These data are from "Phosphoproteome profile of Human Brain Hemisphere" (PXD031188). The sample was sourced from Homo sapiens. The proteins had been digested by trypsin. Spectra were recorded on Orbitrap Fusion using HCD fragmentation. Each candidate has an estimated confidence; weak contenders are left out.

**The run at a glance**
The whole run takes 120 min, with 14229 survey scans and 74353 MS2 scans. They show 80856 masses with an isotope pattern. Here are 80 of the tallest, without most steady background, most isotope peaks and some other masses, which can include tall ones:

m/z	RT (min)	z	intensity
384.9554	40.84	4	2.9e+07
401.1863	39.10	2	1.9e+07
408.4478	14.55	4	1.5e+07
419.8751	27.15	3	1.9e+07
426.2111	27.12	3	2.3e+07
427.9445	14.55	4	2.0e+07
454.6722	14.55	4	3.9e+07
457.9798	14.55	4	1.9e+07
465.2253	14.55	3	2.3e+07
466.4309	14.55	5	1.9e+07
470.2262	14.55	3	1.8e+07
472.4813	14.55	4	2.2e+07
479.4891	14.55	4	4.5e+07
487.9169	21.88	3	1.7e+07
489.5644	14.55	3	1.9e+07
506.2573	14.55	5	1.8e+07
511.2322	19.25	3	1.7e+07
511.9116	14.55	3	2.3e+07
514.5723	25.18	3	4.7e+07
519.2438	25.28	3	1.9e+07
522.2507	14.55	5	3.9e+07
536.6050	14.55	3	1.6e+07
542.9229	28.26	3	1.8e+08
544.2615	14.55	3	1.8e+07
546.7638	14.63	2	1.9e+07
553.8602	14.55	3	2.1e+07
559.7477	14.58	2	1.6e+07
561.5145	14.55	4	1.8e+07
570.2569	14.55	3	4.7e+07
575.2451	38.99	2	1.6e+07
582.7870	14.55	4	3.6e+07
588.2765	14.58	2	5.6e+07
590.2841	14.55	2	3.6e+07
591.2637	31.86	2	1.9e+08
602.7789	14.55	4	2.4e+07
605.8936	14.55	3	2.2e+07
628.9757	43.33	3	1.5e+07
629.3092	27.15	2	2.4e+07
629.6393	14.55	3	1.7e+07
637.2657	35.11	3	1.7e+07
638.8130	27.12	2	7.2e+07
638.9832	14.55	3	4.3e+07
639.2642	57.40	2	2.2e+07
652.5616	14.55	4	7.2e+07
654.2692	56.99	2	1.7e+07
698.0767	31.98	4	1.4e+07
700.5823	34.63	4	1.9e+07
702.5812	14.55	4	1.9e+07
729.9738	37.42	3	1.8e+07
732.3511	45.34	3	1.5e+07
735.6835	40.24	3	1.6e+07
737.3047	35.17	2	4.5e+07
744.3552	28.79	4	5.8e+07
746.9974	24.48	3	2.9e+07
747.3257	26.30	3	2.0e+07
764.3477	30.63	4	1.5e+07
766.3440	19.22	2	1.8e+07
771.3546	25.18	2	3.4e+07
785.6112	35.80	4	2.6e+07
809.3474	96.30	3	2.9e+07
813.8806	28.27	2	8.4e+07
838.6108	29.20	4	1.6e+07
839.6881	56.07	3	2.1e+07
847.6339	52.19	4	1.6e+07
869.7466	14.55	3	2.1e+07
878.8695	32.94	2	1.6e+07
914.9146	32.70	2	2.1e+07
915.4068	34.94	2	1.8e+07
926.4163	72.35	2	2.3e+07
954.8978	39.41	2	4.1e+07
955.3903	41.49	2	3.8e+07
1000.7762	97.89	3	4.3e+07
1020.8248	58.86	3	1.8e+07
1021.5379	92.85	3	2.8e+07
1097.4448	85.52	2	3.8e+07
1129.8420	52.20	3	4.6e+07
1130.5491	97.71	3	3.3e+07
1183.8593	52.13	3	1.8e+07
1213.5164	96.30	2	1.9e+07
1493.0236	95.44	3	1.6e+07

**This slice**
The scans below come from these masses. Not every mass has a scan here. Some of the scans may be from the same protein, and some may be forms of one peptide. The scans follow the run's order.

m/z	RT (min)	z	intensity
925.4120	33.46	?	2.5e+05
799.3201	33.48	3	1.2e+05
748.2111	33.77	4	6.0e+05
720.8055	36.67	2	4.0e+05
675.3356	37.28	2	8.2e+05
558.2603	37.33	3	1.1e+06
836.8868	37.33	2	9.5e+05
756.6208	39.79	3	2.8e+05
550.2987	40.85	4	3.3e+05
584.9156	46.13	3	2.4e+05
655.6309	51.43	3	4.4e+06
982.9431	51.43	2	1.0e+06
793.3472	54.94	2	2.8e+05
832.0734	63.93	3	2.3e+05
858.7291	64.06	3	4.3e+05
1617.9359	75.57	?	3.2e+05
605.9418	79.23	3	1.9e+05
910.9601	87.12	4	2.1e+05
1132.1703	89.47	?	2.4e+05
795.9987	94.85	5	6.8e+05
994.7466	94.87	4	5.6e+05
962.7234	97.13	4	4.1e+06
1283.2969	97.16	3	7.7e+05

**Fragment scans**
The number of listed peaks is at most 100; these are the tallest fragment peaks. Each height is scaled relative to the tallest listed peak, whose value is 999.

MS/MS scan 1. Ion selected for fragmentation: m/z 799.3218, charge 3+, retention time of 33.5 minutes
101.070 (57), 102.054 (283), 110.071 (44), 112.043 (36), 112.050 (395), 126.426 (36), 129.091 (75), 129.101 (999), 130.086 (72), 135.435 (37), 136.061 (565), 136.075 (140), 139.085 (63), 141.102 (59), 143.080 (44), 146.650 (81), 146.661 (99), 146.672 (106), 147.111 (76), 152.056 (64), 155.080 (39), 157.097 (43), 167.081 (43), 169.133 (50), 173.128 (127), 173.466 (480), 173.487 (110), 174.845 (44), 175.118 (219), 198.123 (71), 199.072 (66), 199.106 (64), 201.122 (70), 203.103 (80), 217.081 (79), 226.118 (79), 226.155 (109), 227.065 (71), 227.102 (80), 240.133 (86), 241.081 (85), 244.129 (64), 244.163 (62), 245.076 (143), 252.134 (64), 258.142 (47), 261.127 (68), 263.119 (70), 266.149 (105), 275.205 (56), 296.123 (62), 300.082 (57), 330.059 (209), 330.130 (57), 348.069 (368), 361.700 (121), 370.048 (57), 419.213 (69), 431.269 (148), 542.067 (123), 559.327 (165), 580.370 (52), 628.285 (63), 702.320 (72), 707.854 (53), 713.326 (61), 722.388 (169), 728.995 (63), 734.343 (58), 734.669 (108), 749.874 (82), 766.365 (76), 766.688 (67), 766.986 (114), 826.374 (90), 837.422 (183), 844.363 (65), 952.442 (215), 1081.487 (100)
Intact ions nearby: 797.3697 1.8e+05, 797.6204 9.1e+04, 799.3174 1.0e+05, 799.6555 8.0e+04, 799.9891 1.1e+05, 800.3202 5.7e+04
Peptide call: KSLDS(+79.97)DESEDEEDDYQQKR
Probability: 0.50
Other possibilities: KSLDSDES(+79.97)EDEEDDYQQKR - 0.30; KS(+79.97)LDSDESEDEEDDYQQKR - 0.20
Positional isomers that this scan does not fully resolve.
Peak assignments under the best match:
101.070: Imm-Q
102.054: Imm-E
136.075: Imm-Y
175.118: y1
198.123: b2-H2O
199.106: b2-NH3
361.700: y5(2+)
419.213: y6(2+)
431.269: y3
559.327: y4
628.285: b6-H3PO4
722.388: y5
837.422: y6
844.363: b8-H3PO4
952.442: y7
1081.487: y8

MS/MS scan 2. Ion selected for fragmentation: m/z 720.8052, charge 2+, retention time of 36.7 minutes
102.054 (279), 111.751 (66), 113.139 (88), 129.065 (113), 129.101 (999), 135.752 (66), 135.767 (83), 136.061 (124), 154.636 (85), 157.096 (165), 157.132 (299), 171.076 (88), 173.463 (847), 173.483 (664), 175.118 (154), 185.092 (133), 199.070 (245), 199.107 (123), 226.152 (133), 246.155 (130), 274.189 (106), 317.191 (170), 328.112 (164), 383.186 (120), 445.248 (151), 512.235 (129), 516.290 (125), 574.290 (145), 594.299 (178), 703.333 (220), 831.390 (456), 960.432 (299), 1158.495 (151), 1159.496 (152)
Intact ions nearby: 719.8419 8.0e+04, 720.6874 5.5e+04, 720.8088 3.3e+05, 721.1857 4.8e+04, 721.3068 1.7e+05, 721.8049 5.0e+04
Peptide call: ALS(+79.97)EEQEEQAAR
Probability: 0.99
Other possibilities: none
Peak assignments:
102.054: Imm-E
157.132: a2
175.118: y1
246.155: y2
317.191: y3
445.248: y4
512.235: b5-H3PO4
574.290: y5
703.333: y6
831.390: y7
960.432: y8
1158.495: y10-H3PO4
1159.496: y10-H3PO4 iso1

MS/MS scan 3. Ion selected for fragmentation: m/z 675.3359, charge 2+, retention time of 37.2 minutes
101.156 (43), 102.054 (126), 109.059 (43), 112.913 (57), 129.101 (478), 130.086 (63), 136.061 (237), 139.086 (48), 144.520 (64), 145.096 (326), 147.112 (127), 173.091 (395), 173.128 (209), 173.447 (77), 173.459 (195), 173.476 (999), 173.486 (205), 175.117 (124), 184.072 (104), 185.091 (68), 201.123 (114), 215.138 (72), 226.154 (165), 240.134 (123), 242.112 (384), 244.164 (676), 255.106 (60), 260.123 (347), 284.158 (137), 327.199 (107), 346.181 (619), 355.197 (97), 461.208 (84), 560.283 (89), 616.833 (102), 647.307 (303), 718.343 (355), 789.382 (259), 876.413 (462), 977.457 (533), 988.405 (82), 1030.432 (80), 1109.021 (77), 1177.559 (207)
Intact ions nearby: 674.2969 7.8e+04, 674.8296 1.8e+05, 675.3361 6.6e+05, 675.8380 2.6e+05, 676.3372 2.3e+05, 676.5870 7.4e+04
Peptide call: TASLTSAASVDGNR
Probability: 0.99
Other possibilities: none
Peak assignments:
145.096: a2
173.091: b2
173.128: int SL-CO
175.117: y1
201.123: int SL
215.138: int LT
242.112: b3-H2O
260.123: b3
346.181: y3
355.197: b4-H2O
461.208: y4
647.307: y6
718.343: y7
789.382: y8
876.413: y9
977.457: y10

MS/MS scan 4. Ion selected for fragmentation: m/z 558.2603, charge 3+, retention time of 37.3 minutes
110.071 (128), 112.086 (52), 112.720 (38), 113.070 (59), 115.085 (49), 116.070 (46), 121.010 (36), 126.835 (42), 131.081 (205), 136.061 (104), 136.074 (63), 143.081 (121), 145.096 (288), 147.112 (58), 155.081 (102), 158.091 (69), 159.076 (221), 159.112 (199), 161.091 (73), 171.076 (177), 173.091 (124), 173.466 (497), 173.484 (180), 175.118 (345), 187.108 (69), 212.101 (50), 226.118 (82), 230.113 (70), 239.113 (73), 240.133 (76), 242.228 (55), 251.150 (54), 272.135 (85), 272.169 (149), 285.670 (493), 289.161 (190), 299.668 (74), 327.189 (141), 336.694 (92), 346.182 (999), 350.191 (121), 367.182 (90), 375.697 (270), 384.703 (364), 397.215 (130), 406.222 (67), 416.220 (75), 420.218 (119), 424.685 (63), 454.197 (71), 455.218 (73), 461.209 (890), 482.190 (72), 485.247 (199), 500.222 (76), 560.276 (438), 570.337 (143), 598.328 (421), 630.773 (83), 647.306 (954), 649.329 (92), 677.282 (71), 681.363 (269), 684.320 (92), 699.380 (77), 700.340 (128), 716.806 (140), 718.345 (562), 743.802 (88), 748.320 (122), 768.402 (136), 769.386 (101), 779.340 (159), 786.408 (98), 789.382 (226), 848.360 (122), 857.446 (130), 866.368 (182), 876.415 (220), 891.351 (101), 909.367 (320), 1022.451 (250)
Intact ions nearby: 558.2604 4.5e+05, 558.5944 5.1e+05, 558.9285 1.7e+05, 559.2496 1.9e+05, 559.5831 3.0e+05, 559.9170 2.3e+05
Against scan 3, this peptide measures about 323.10 Da heavier. Shared peaks include scan 3's y1, y3, y4, y6, y7, y8 and y9.
Peptide call: SRTAS(+79.97)LTSAASVDGNR
Probability: 0.85
Other possibilities: S(+79.97)RTASLTSAASVDGNR - 0.10
Positional isomers that this scan does not fully resolve.
Peak assignments under the best match:
112.086: Imm-R-NH3
115.085: int AA-CO
131.081: int SA-CO
143.081: int AA
145.096: int TA-CO
155.081: int TA-H2O
158.091: y1-NH3
159.076: int SA
159.112: int SV-CO
173.091: int TA
175.118: y1
187.108: int SV
212.101: int SAA-H2O
230.113: int SAA
272.135: y2-NH3
289.161: y2
299.668: b6-H3PO4(2+)
346.182: y3
350.191: b7-H3PO4(2+)
416.220: b4
461.209: y4
485.247: b5-H3PO4
560.276: y5
598.328: b6-H3PO4
647.306: y6
699.380: b7-H3PO4
700.340: y7-H2O
718.345: y7
779.340: b7-H2O
786.408: b8-H3PO4
789.382: y8
857.446: b9-H3PO4
866.368: b8-H2O
876.415: y9

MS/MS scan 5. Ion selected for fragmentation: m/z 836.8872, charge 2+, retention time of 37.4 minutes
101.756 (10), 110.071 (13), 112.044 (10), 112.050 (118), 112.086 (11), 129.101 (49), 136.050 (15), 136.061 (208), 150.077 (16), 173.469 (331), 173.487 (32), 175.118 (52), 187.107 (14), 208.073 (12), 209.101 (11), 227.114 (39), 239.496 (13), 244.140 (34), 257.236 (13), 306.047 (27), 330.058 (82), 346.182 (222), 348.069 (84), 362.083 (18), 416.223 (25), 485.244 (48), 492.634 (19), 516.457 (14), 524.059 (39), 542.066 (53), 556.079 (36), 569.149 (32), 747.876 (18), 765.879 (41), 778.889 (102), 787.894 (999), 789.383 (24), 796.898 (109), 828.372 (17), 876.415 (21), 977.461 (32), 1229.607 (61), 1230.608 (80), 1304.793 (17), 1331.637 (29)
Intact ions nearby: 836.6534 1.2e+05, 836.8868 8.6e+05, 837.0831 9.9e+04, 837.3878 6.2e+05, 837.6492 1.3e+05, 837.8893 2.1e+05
Same neutral mass as scan 4, in a different charge state and at about the same time. Shared peaks include that scan's b4, y1, y3, y8 and y9.
Peptide call: SRTAS(+79.97)LTSAASVDGNR
Probability: 0.98
Other possibilities: none
Peak assignments:
112.086: Imm-R-NH3
175.118: y1
187.107: int SV
227.114: b2-NH3
244.140: b2
346.182: y3
416.223: b4
485.244: b5-H3PO4
787.894: parent-H3PO4(2+)
789.383: y8
828.372: parent-NH3(2+)
876.415: y9
977.461: y10
1229.607: b13-H3PO4
1230.608: y13-H3PO4
1331.637: y14-H3PO4

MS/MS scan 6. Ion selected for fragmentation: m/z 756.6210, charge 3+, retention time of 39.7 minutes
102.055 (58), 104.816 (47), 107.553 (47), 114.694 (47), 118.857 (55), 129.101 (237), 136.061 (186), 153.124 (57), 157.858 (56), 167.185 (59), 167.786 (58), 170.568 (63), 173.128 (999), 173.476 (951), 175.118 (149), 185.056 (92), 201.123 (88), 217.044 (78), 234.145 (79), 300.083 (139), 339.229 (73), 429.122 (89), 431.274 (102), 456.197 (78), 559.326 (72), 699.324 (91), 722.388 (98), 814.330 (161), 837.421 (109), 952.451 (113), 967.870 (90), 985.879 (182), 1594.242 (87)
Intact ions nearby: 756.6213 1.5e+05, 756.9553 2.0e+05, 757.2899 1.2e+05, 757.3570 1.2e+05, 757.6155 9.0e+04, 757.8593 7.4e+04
Peptide call: SLDS(+79.97)DESEDEEDDYQQKR
Probability: 0.50
Other possibilities: SLDSDES(+79.97)EDEEDDYQQKR - 0.35; S(+79.97)LDSDESEDEEDDYQQKR - 0.05
Positional isomers that this scan does not fully resolve.
Peak assignments under the best match:
102.055: Imm-E
173.128: a2
175.118: y1
201.123: b2
431.274: y3
559.326: y4
722.388: y5
837.421: y6
952.451: y7

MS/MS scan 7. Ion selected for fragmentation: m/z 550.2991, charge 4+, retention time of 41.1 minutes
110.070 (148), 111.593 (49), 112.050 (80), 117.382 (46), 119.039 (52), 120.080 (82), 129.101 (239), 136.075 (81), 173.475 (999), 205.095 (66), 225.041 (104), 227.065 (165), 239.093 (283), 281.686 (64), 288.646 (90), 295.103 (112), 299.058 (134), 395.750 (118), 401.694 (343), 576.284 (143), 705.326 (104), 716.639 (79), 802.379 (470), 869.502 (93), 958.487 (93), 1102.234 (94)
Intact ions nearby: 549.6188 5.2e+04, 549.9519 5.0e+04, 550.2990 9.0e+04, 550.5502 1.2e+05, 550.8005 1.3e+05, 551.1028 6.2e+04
Peptide call: ETKKHVLFGTVGVPEHTYR
Probability: 0.60
Other possibilities: none
Peak assignments:
110.070: Imm-H
120.080: Imm-F
136.075: Imm-Y
288.646: y4(2+)
401.694: y6(2+)
576.284: y4
705.326: y5
802.379: y6

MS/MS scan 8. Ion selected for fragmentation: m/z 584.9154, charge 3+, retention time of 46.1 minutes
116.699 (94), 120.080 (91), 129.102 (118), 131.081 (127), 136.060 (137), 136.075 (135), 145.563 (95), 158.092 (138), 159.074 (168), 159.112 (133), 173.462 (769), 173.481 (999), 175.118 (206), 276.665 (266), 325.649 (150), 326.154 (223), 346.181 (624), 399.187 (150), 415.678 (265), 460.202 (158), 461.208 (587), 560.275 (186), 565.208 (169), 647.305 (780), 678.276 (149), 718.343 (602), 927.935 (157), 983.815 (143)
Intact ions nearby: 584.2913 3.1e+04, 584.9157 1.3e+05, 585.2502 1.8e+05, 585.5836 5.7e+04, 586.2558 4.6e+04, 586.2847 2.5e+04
Peptide call: S(+79.97)RTAS(+79.97)LTSAASVDGNR
Probability: 0.30
Other possibilities: SRT(+79.97)AS(+79.97)LTSAASVDGNR - 0.15; S(+79.97)RT(+79.97)ASLTSAASVDGNR - 0.15; S(+79.97)RTASLTS(+79.97)AASVDGNR - 0.05
Positional isomers that this scan does not fully resolve.
Peak assignments under the best match:
131.081: int SA-CO
158.092: y1-NH3
159.074: int SA
175.118: y1
346.181: y3
461.208: y4
560.275: y5
565.208: b5-H3PO4
647.305: y6
718.343: y7

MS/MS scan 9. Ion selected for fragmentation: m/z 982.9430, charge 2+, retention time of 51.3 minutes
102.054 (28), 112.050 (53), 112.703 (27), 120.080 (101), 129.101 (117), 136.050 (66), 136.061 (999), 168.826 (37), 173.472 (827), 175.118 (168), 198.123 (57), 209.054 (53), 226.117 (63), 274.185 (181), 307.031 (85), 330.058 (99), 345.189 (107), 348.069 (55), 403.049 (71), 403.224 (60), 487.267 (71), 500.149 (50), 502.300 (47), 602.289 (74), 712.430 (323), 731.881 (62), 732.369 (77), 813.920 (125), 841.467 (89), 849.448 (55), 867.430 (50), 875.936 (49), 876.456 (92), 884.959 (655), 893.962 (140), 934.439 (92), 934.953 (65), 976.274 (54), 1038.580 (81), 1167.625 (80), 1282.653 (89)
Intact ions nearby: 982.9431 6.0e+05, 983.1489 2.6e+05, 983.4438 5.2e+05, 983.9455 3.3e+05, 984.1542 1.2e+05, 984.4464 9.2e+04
Peptide call: AAFS(+79.97)KDES(+79.97)KEPIVEVR
Probability: 0.99
Other possibilities: none
Peak assignments:
102.054: Imm-E
120.080: Imm-F
175.118: y1
274.185: y2
403.224: y3
487.267: b5-H3PO4
502.300: y4
602.289: b6-H3PO4
712.430: y6
841.467: y7
1038.580: y9-H3PO4
1167.625: y10-H3PO4
1282.653: y11-H3PO4

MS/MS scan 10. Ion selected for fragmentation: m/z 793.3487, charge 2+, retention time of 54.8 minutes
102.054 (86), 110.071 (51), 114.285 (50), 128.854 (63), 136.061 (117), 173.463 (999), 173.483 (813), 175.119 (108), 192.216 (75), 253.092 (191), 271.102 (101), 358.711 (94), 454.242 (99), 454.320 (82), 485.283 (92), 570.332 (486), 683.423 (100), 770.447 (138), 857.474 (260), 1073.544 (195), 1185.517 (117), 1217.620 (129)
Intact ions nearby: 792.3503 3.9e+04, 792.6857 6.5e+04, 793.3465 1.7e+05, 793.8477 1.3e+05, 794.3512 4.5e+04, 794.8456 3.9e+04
Peptide call: NS(+79.97)SGSSESSLPNLAR
Probability: 0.55
Other possibilities: NSS(+79.97)GSSESSLPNLAR - 0.40; NSSGS(+79.97)SESSLPNLAR - 0.05
Positional isomers that this scan does not fully resolve.
Peak assignments under the best match:
102.054: Imm-E
175.119: y1
271.102: b3-H3PO4
570.332: y5
683.423: y6
770.447: y7
857.474: y8
1073.544: y10
1217.620: y12

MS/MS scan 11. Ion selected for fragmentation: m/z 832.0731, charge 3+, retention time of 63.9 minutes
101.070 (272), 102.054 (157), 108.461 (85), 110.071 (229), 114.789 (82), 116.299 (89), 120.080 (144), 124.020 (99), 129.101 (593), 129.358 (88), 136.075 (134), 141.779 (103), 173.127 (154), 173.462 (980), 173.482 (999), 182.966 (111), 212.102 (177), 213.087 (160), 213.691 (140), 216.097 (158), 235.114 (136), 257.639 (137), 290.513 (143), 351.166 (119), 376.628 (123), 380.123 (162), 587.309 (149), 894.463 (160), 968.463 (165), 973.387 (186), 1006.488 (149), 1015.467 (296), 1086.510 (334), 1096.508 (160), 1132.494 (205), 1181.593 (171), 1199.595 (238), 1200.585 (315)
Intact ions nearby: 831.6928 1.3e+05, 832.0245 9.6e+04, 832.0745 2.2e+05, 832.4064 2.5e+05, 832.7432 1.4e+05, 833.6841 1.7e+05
Peptide call: LSELDDRADALQAGASQFETSAAK
Probability: 0.60
Other possibilities: none
Peak assignments:
101.070: Imm-Q
102.054: Imm-E
120.080: Imm-F
129.101: y1-H2O
173.127: a2
216.097: int GAS
968.463: y9
1015.467: b9
1086.510: b10
1096.508: y11
1181.593: b11-H2O
1199.595: b11

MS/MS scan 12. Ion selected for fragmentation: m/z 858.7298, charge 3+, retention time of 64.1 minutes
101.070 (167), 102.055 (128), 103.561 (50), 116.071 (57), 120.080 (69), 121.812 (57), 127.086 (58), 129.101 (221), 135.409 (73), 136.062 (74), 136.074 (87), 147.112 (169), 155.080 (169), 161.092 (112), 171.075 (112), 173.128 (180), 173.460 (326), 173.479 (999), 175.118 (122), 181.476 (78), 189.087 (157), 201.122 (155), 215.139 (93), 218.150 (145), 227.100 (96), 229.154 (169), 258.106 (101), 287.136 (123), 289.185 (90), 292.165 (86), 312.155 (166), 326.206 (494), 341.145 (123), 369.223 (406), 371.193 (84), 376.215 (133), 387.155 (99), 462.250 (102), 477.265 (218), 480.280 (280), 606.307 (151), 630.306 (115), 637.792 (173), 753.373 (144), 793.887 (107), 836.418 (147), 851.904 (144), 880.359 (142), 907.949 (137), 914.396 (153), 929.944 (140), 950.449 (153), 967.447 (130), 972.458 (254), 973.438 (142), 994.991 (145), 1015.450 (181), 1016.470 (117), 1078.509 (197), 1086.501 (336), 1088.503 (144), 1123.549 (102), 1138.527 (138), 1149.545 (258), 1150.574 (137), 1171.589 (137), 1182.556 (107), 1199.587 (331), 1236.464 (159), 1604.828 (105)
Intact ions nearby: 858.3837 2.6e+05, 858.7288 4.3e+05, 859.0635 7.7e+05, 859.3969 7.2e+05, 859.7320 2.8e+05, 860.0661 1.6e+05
Peptide call: LSELDDRADALQAGAS(+79.97)QFETSAAK
Probability: 0.99
Other possibilities: none
Peak assignments:
101.070: Imm-Q
102.055: Imm-E
120.080: Imm-F
129.101: y1-H2O
147.112: y1
173.128: a2
201.122: b2
218.150: y2
258.106: int ADA
289.185: y3
312.155: b3-H2O
371.193: int ADAL
376.215: y4
477.265: y5
606.307: y6
753.373: y7
950.449: y9-H3PO4
1078.509: y11-H3PO4
1086.501: b10
1138.527: y22-H3PO4(2+)
1149.545: y12-H3PO4
1171.589: a11
1182.556: b11-NH3
1199.587: b11

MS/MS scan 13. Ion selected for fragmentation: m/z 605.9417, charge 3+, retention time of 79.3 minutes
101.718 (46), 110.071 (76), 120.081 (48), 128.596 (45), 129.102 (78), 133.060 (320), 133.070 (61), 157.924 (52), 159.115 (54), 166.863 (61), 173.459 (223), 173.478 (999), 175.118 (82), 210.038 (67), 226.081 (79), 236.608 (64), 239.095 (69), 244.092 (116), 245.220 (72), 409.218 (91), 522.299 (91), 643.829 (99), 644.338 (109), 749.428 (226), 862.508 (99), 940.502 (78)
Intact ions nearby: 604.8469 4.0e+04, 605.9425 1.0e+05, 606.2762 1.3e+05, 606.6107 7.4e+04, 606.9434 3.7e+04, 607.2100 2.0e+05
Peptide call: DQSTS(+79.97)MSHINLLFSR
Probability: 0.45
Other possibilities: DQSTSMS(+79.97)HINLLFSR - 0.35; DQS(+79.97)TSMSHINLLFSR - 0.15; DQST(+79.97)SMSHINLLFSR - 0.05
Positional isomers that this scan does not fully resolve.
Peak assignments under the best match:
110.071: Imm-H
120.081: Imm-F
175.118: y1
226.081: b2-H2O
244.092: b2
409.218: y3
522.299: y4
643.829: y11-H3PO4(2+)
749.428: y6
862.508: y7

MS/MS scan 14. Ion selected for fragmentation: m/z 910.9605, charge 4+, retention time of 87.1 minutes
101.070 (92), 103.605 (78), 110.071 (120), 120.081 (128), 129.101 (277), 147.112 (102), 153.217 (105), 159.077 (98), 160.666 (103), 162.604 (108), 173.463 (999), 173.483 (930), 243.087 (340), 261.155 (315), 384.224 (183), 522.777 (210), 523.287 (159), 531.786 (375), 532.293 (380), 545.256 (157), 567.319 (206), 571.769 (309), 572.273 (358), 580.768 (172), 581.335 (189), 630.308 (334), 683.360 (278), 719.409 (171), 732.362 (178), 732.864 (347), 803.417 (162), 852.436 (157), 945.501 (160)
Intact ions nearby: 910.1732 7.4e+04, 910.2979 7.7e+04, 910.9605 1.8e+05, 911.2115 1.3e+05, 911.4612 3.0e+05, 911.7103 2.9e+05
Peptide call: RILS(+79.97)DVTHSAVFGVPASKS(+79.97)TQLLQAAAAEASLNK
Probability: 0.35
Other possibilities: RILS(+79.97)DVTHSAVFGVPAS(+79.97)KSTQLLQAAAAEASLNK - 0.30; RILS(+79.97)DVTHSAVFGVPASKST(+79.97)QLLQAAAAEASLNK - 0.15
Positional isomers that this scan does not fully resolve.
Peak assignments under the best match:
101.070: Imm-Q
110.071: Imm-H
120.081: Imm-F
129.101: y1-H2O
147.112: y1
159.077: int SA
261.155: y2
384.224: b7-H3PO4(2+)
531.786: b10-H3PO4(2+)
532.293: b10-H3PO4(2+) iso1
545.256: b9(2+)
567.319: b5-H3PO4
571.769: b10-H2O(2+)
572.273: b10-NH3(2+)
580.768: b10(2+)
630.308: b11(2+)
683.360: b13-H3PO4(2+)
732.362: b13(2+)
803.417: y8
945.501: y10

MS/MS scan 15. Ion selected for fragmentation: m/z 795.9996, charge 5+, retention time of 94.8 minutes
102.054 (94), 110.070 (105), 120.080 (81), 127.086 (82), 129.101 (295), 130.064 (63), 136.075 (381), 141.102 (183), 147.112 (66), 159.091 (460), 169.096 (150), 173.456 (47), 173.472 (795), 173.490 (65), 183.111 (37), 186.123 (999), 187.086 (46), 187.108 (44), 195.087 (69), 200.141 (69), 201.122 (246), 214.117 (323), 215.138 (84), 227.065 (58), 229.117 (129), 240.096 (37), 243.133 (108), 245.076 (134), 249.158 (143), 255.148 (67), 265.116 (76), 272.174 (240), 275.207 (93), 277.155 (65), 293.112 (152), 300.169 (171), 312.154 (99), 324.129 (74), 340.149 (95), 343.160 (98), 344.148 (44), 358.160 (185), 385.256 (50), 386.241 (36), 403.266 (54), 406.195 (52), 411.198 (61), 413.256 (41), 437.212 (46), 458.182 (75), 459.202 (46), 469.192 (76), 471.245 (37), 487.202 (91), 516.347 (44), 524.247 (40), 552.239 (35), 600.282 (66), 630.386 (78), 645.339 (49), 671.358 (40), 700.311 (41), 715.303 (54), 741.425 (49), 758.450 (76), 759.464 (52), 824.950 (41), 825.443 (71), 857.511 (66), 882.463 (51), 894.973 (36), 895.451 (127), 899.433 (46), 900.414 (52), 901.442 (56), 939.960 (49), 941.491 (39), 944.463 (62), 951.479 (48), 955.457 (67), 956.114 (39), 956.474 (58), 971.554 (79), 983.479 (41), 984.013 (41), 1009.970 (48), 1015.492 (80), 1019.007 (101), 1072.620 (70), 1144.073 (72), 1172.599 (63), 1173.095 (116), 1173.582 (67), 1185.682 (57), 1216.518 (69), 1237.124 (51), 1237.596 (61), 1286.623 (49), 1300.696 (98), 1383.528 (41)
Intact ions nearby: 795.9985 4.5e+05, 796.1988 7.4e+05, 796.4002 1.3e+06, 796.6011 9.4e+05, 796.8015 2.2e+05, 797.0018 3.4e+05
Peptide call: NVEDIELWLYEVEGHLASDDYGKDLTNVQNLQKK
Probability: 0.99
Other possibilities: none
Peak assignments:
102.054: Imm-E
110.070: Imm-H
129.101: y1-H2O
136.075: Imm-Y
147.112: y1
159.091: Imm-W
186.123: a2
214.117: b2
275.207: y2
324.129: int EGH
340.149: int EDI-H2O
343.160: b3
358.160: int EDI
385.256: y3-H2O
386.241: y3-NH3
403.266: y3
406.195: int LYE
437.212: int EGHL
458.182: b4
471.245: int DIEL
487.202: int EDIE
516.347: y4
630.386: y5
700.311: b6
741.425: y6-NH3
758.450: y6
824.950: y14(2+)
857.511: y7
882.463: y15(2+)
939.960: y16(2+)
955.457: y25(3+)
971.554: y8
983.479: y17(2+)
1019.007: y18(2+)
1072.620: y9
1144.073: y20(2+)
1172.599: y21(2+)
1173.095: y21(2+) iso1
1173.582: y30(3+)
1185.682: y10
1237.124: y22(2+)
1286.623: y23(2+)
1300.696: y11

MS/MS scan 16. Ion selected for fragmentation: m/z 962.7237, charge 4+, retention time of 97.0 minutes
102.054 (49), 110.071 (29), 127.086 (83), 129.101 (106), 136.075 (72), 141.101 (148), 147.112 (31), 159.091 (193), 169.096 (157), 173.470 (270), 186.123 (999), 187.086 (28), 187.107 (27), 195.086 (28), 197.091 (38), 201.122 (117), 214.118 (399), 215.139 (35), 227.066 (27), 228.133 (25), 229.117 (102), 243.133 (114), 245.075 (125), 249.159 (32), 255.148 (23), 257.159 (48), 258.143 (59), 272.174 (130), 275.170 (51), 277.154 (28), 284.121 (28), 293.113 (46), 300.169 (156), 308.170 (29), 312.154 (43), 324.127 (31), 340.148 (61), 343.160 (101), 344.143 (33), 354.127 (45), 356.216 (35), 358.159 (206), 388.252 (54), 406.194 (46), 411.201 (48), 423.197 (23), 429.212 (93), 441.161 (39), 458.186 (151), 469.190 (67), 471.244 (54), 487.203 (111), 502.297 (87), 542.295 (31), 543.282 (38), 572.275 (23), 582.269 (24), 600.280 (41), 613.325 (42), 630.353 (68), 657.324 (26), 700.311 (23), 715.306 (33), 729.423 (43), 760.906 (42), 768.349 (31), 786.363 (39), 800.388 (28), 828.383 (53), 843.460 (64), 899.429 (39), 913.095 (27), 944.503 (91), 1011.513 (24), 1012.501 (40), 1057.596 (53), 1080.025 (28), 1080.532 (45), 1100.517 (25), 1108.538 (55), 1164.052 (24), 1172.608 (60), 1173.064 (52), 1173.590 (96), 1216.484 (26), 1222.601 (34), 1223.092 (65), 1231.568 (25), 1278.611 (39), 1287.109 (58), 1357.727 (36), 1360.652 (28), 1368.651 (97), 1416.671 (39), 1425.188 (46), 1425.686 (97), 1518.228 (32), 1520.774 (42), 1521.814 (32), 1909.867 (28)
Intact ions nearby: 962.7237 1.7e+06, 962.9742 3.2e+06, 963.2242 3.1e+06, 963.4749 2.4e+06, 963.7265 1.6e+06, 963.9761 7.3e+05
Compared with scan 15, the neutral mass is about 128.10 Da lighter. The peaks in common include that scan's b2, b3, b4, b6 and y1. Moved by the same mass: that scan's y3 to 275.170 (y2 here), y4 to 388.252 (y3 here), y5 to 502.297 (y4 here), y6 to 630.353 (y5 here), y7 to 729.423 (y6 here).
Peptide call: NVEDIELWLYEVEGHLASDDYGKDLTNVQNLQK
Probability: 0.99
Other possibilities: none
Peak assignments:
102.054: Imm-E
110.071: Imm-H
129.101: y1-H2O
136.075: Imm-Y
147.112: y1
159.091: Imm-W
186.123: a2
195.086: int GH
197.091: b2-NH3
201.122: int VE-CO
214.118: b2
215.139: int LT
227.066: int ED-H2O
228.133: int VQ
229.117: int VE
243.133: int IE
245.075: int ED
249.159: int LY-CO
257.159: y2-H2O
258.143: y2-NH3
272.174: int LW-CO
275.170: y2
277.154: int LY
293.113: int YE
300.169: int LW
308.170: int GHL
324.127: int EGH
340.148: int EDI-H2O
343.160: b3
344.143: int VED
356.216: int IEL
358.159: int EDI
388.252: y3
406.194: int LYE
411.201: int ELW-H2O
423.197: int VEGH
429.212: int ELW
441.161: b4-NH3
458.186: b4
471.244: int DIEL
487.203: int EDIE
502.297: y4
542.295: int IELW
613.325: y5-NH3
630.353: y5
700.311: b6
729.423: y6
760.906: y13(2+)
843.460: y7
944.503: y8
1011.513: y18(2+)
1012.501: y26(3+)
1057.596: y9
1080.025: y19(2+)
1080.532: y19(2+) iso1
1108.538: y20(2+)
1164.052: y21-H2O(2+)
1172.608: y10
1173.064: y21(2+)
1222.601: y22(2+)
1223.092: y22(2+) iso1
1278.611: y23-NH3(2+)
1287.109: y23(2+)
1357.727: y12
1368.651: y24(2+)
1416.671: y25-NH3(2+)
1425.188: y25(2+)
1425.686: y25(2+) iso1
1518.228: y26(2+)
1520.774: y13

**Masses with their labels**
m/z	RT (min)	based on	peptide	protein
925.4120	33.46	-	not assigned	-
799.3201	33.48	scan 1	KSLDS(+79.97)DESEDEEDDYQQKR (site uncertain)	PDAP1
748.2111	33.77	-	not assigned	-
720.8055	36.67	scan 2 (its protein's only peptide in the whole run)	ALS(+79.97)EEQEEQAAR	PHF24 (rests on one peptide)
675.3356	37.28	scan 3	TASLTSAASVDGNR	NDRG2
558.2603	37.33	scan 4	SRTAS(+79.97)LTSAASVDGNR (site uncertain)	NDRG2
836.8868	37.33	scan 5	SRTAS(+79.97)LTSAASVDGNR	NDRG2
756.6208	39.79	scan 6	SLDS(+79.97)DESEDEEDDYQQKR (site uncertain)	PDAP1
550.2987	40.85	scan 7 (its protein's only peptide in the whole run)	ETKKHVLFGTVGVPEHTYR (uncertain)	THY1, if the peptide is right (rests on one peptide)
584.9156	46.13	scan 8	S(+79.97)RTAS(+79.97)LTSAASVDGNR (only a guess)	NDRG2, if the peptide is right
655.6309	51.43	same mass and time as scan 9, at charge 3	AAFS(+79.97)KDES(+79.97)KEPIVEVR	NCAM1
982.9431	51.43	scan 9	AAFS(+79.97)KDES(+79.97)KEPIVEVR	NCAM1
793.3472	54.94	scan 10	NS(+79.97)SGSSESSLPNLAR (site uncertain)	AAK1
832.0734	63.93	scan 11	LSELDDRADALQAGASQFETSAAK (uncertain)	VAMP2 (or a close relative), if the peptide is right
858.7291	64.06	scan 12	LSELDDRADALQAGAS(+79.97)QFETSAAK	VAMP2 (or a close relative)
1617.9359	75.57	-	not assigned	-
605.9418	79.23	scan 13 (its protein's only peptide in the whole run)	DQSTS(+79.97)MSHINLLFSR (site uncertain)	FAM171A1 (rests on one peptide)
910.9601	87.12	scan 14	RILS(+79.97)DVTHSAVFGVPASKS(+79.97)TQLLQAAAAEASLNK (only a guess)	AAK1, if the peptide is right
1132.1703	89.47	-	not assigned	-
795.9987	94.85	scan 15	NVEDIELWLYEVEGHLASDDYGKDLTNVQNLQKK	SPTAN1
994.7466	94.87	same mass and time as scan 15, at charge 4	NVEDIELWLYEVEGHLASDDYGKDLTNVQNLQKK	SPTAN1
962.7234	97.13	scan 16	NVEDIELWLYEVEGHLASDDYGKDLTNVQNLQK	SPTAN1
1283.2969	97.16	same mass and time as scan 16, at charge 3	NVEDIELWLYEVEGHLASDDYGKDLTNVQNLQK	SPTAN1

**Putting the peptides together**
- Scans 1 and 6: 2 peptides of 28 kDa heat- and acid-stable phosphoprotein (PDAP1, Q13442). These scans cover residues 56-74 of its 181 residues.
- Scans 3, 4 and 5: 2 peptides of Protein NDRG2 (NDRG2, Q9UN36). These scans cover residues 328-343 of its 371 residues. Scan 8 may belong here too.
- Scans 15 and 16: 2 peptides of Spectrin alpha chain, non-erythrocytic 1 (SPTAN1, Q13813). These scans cover residues 686-719 of its 2472 residues.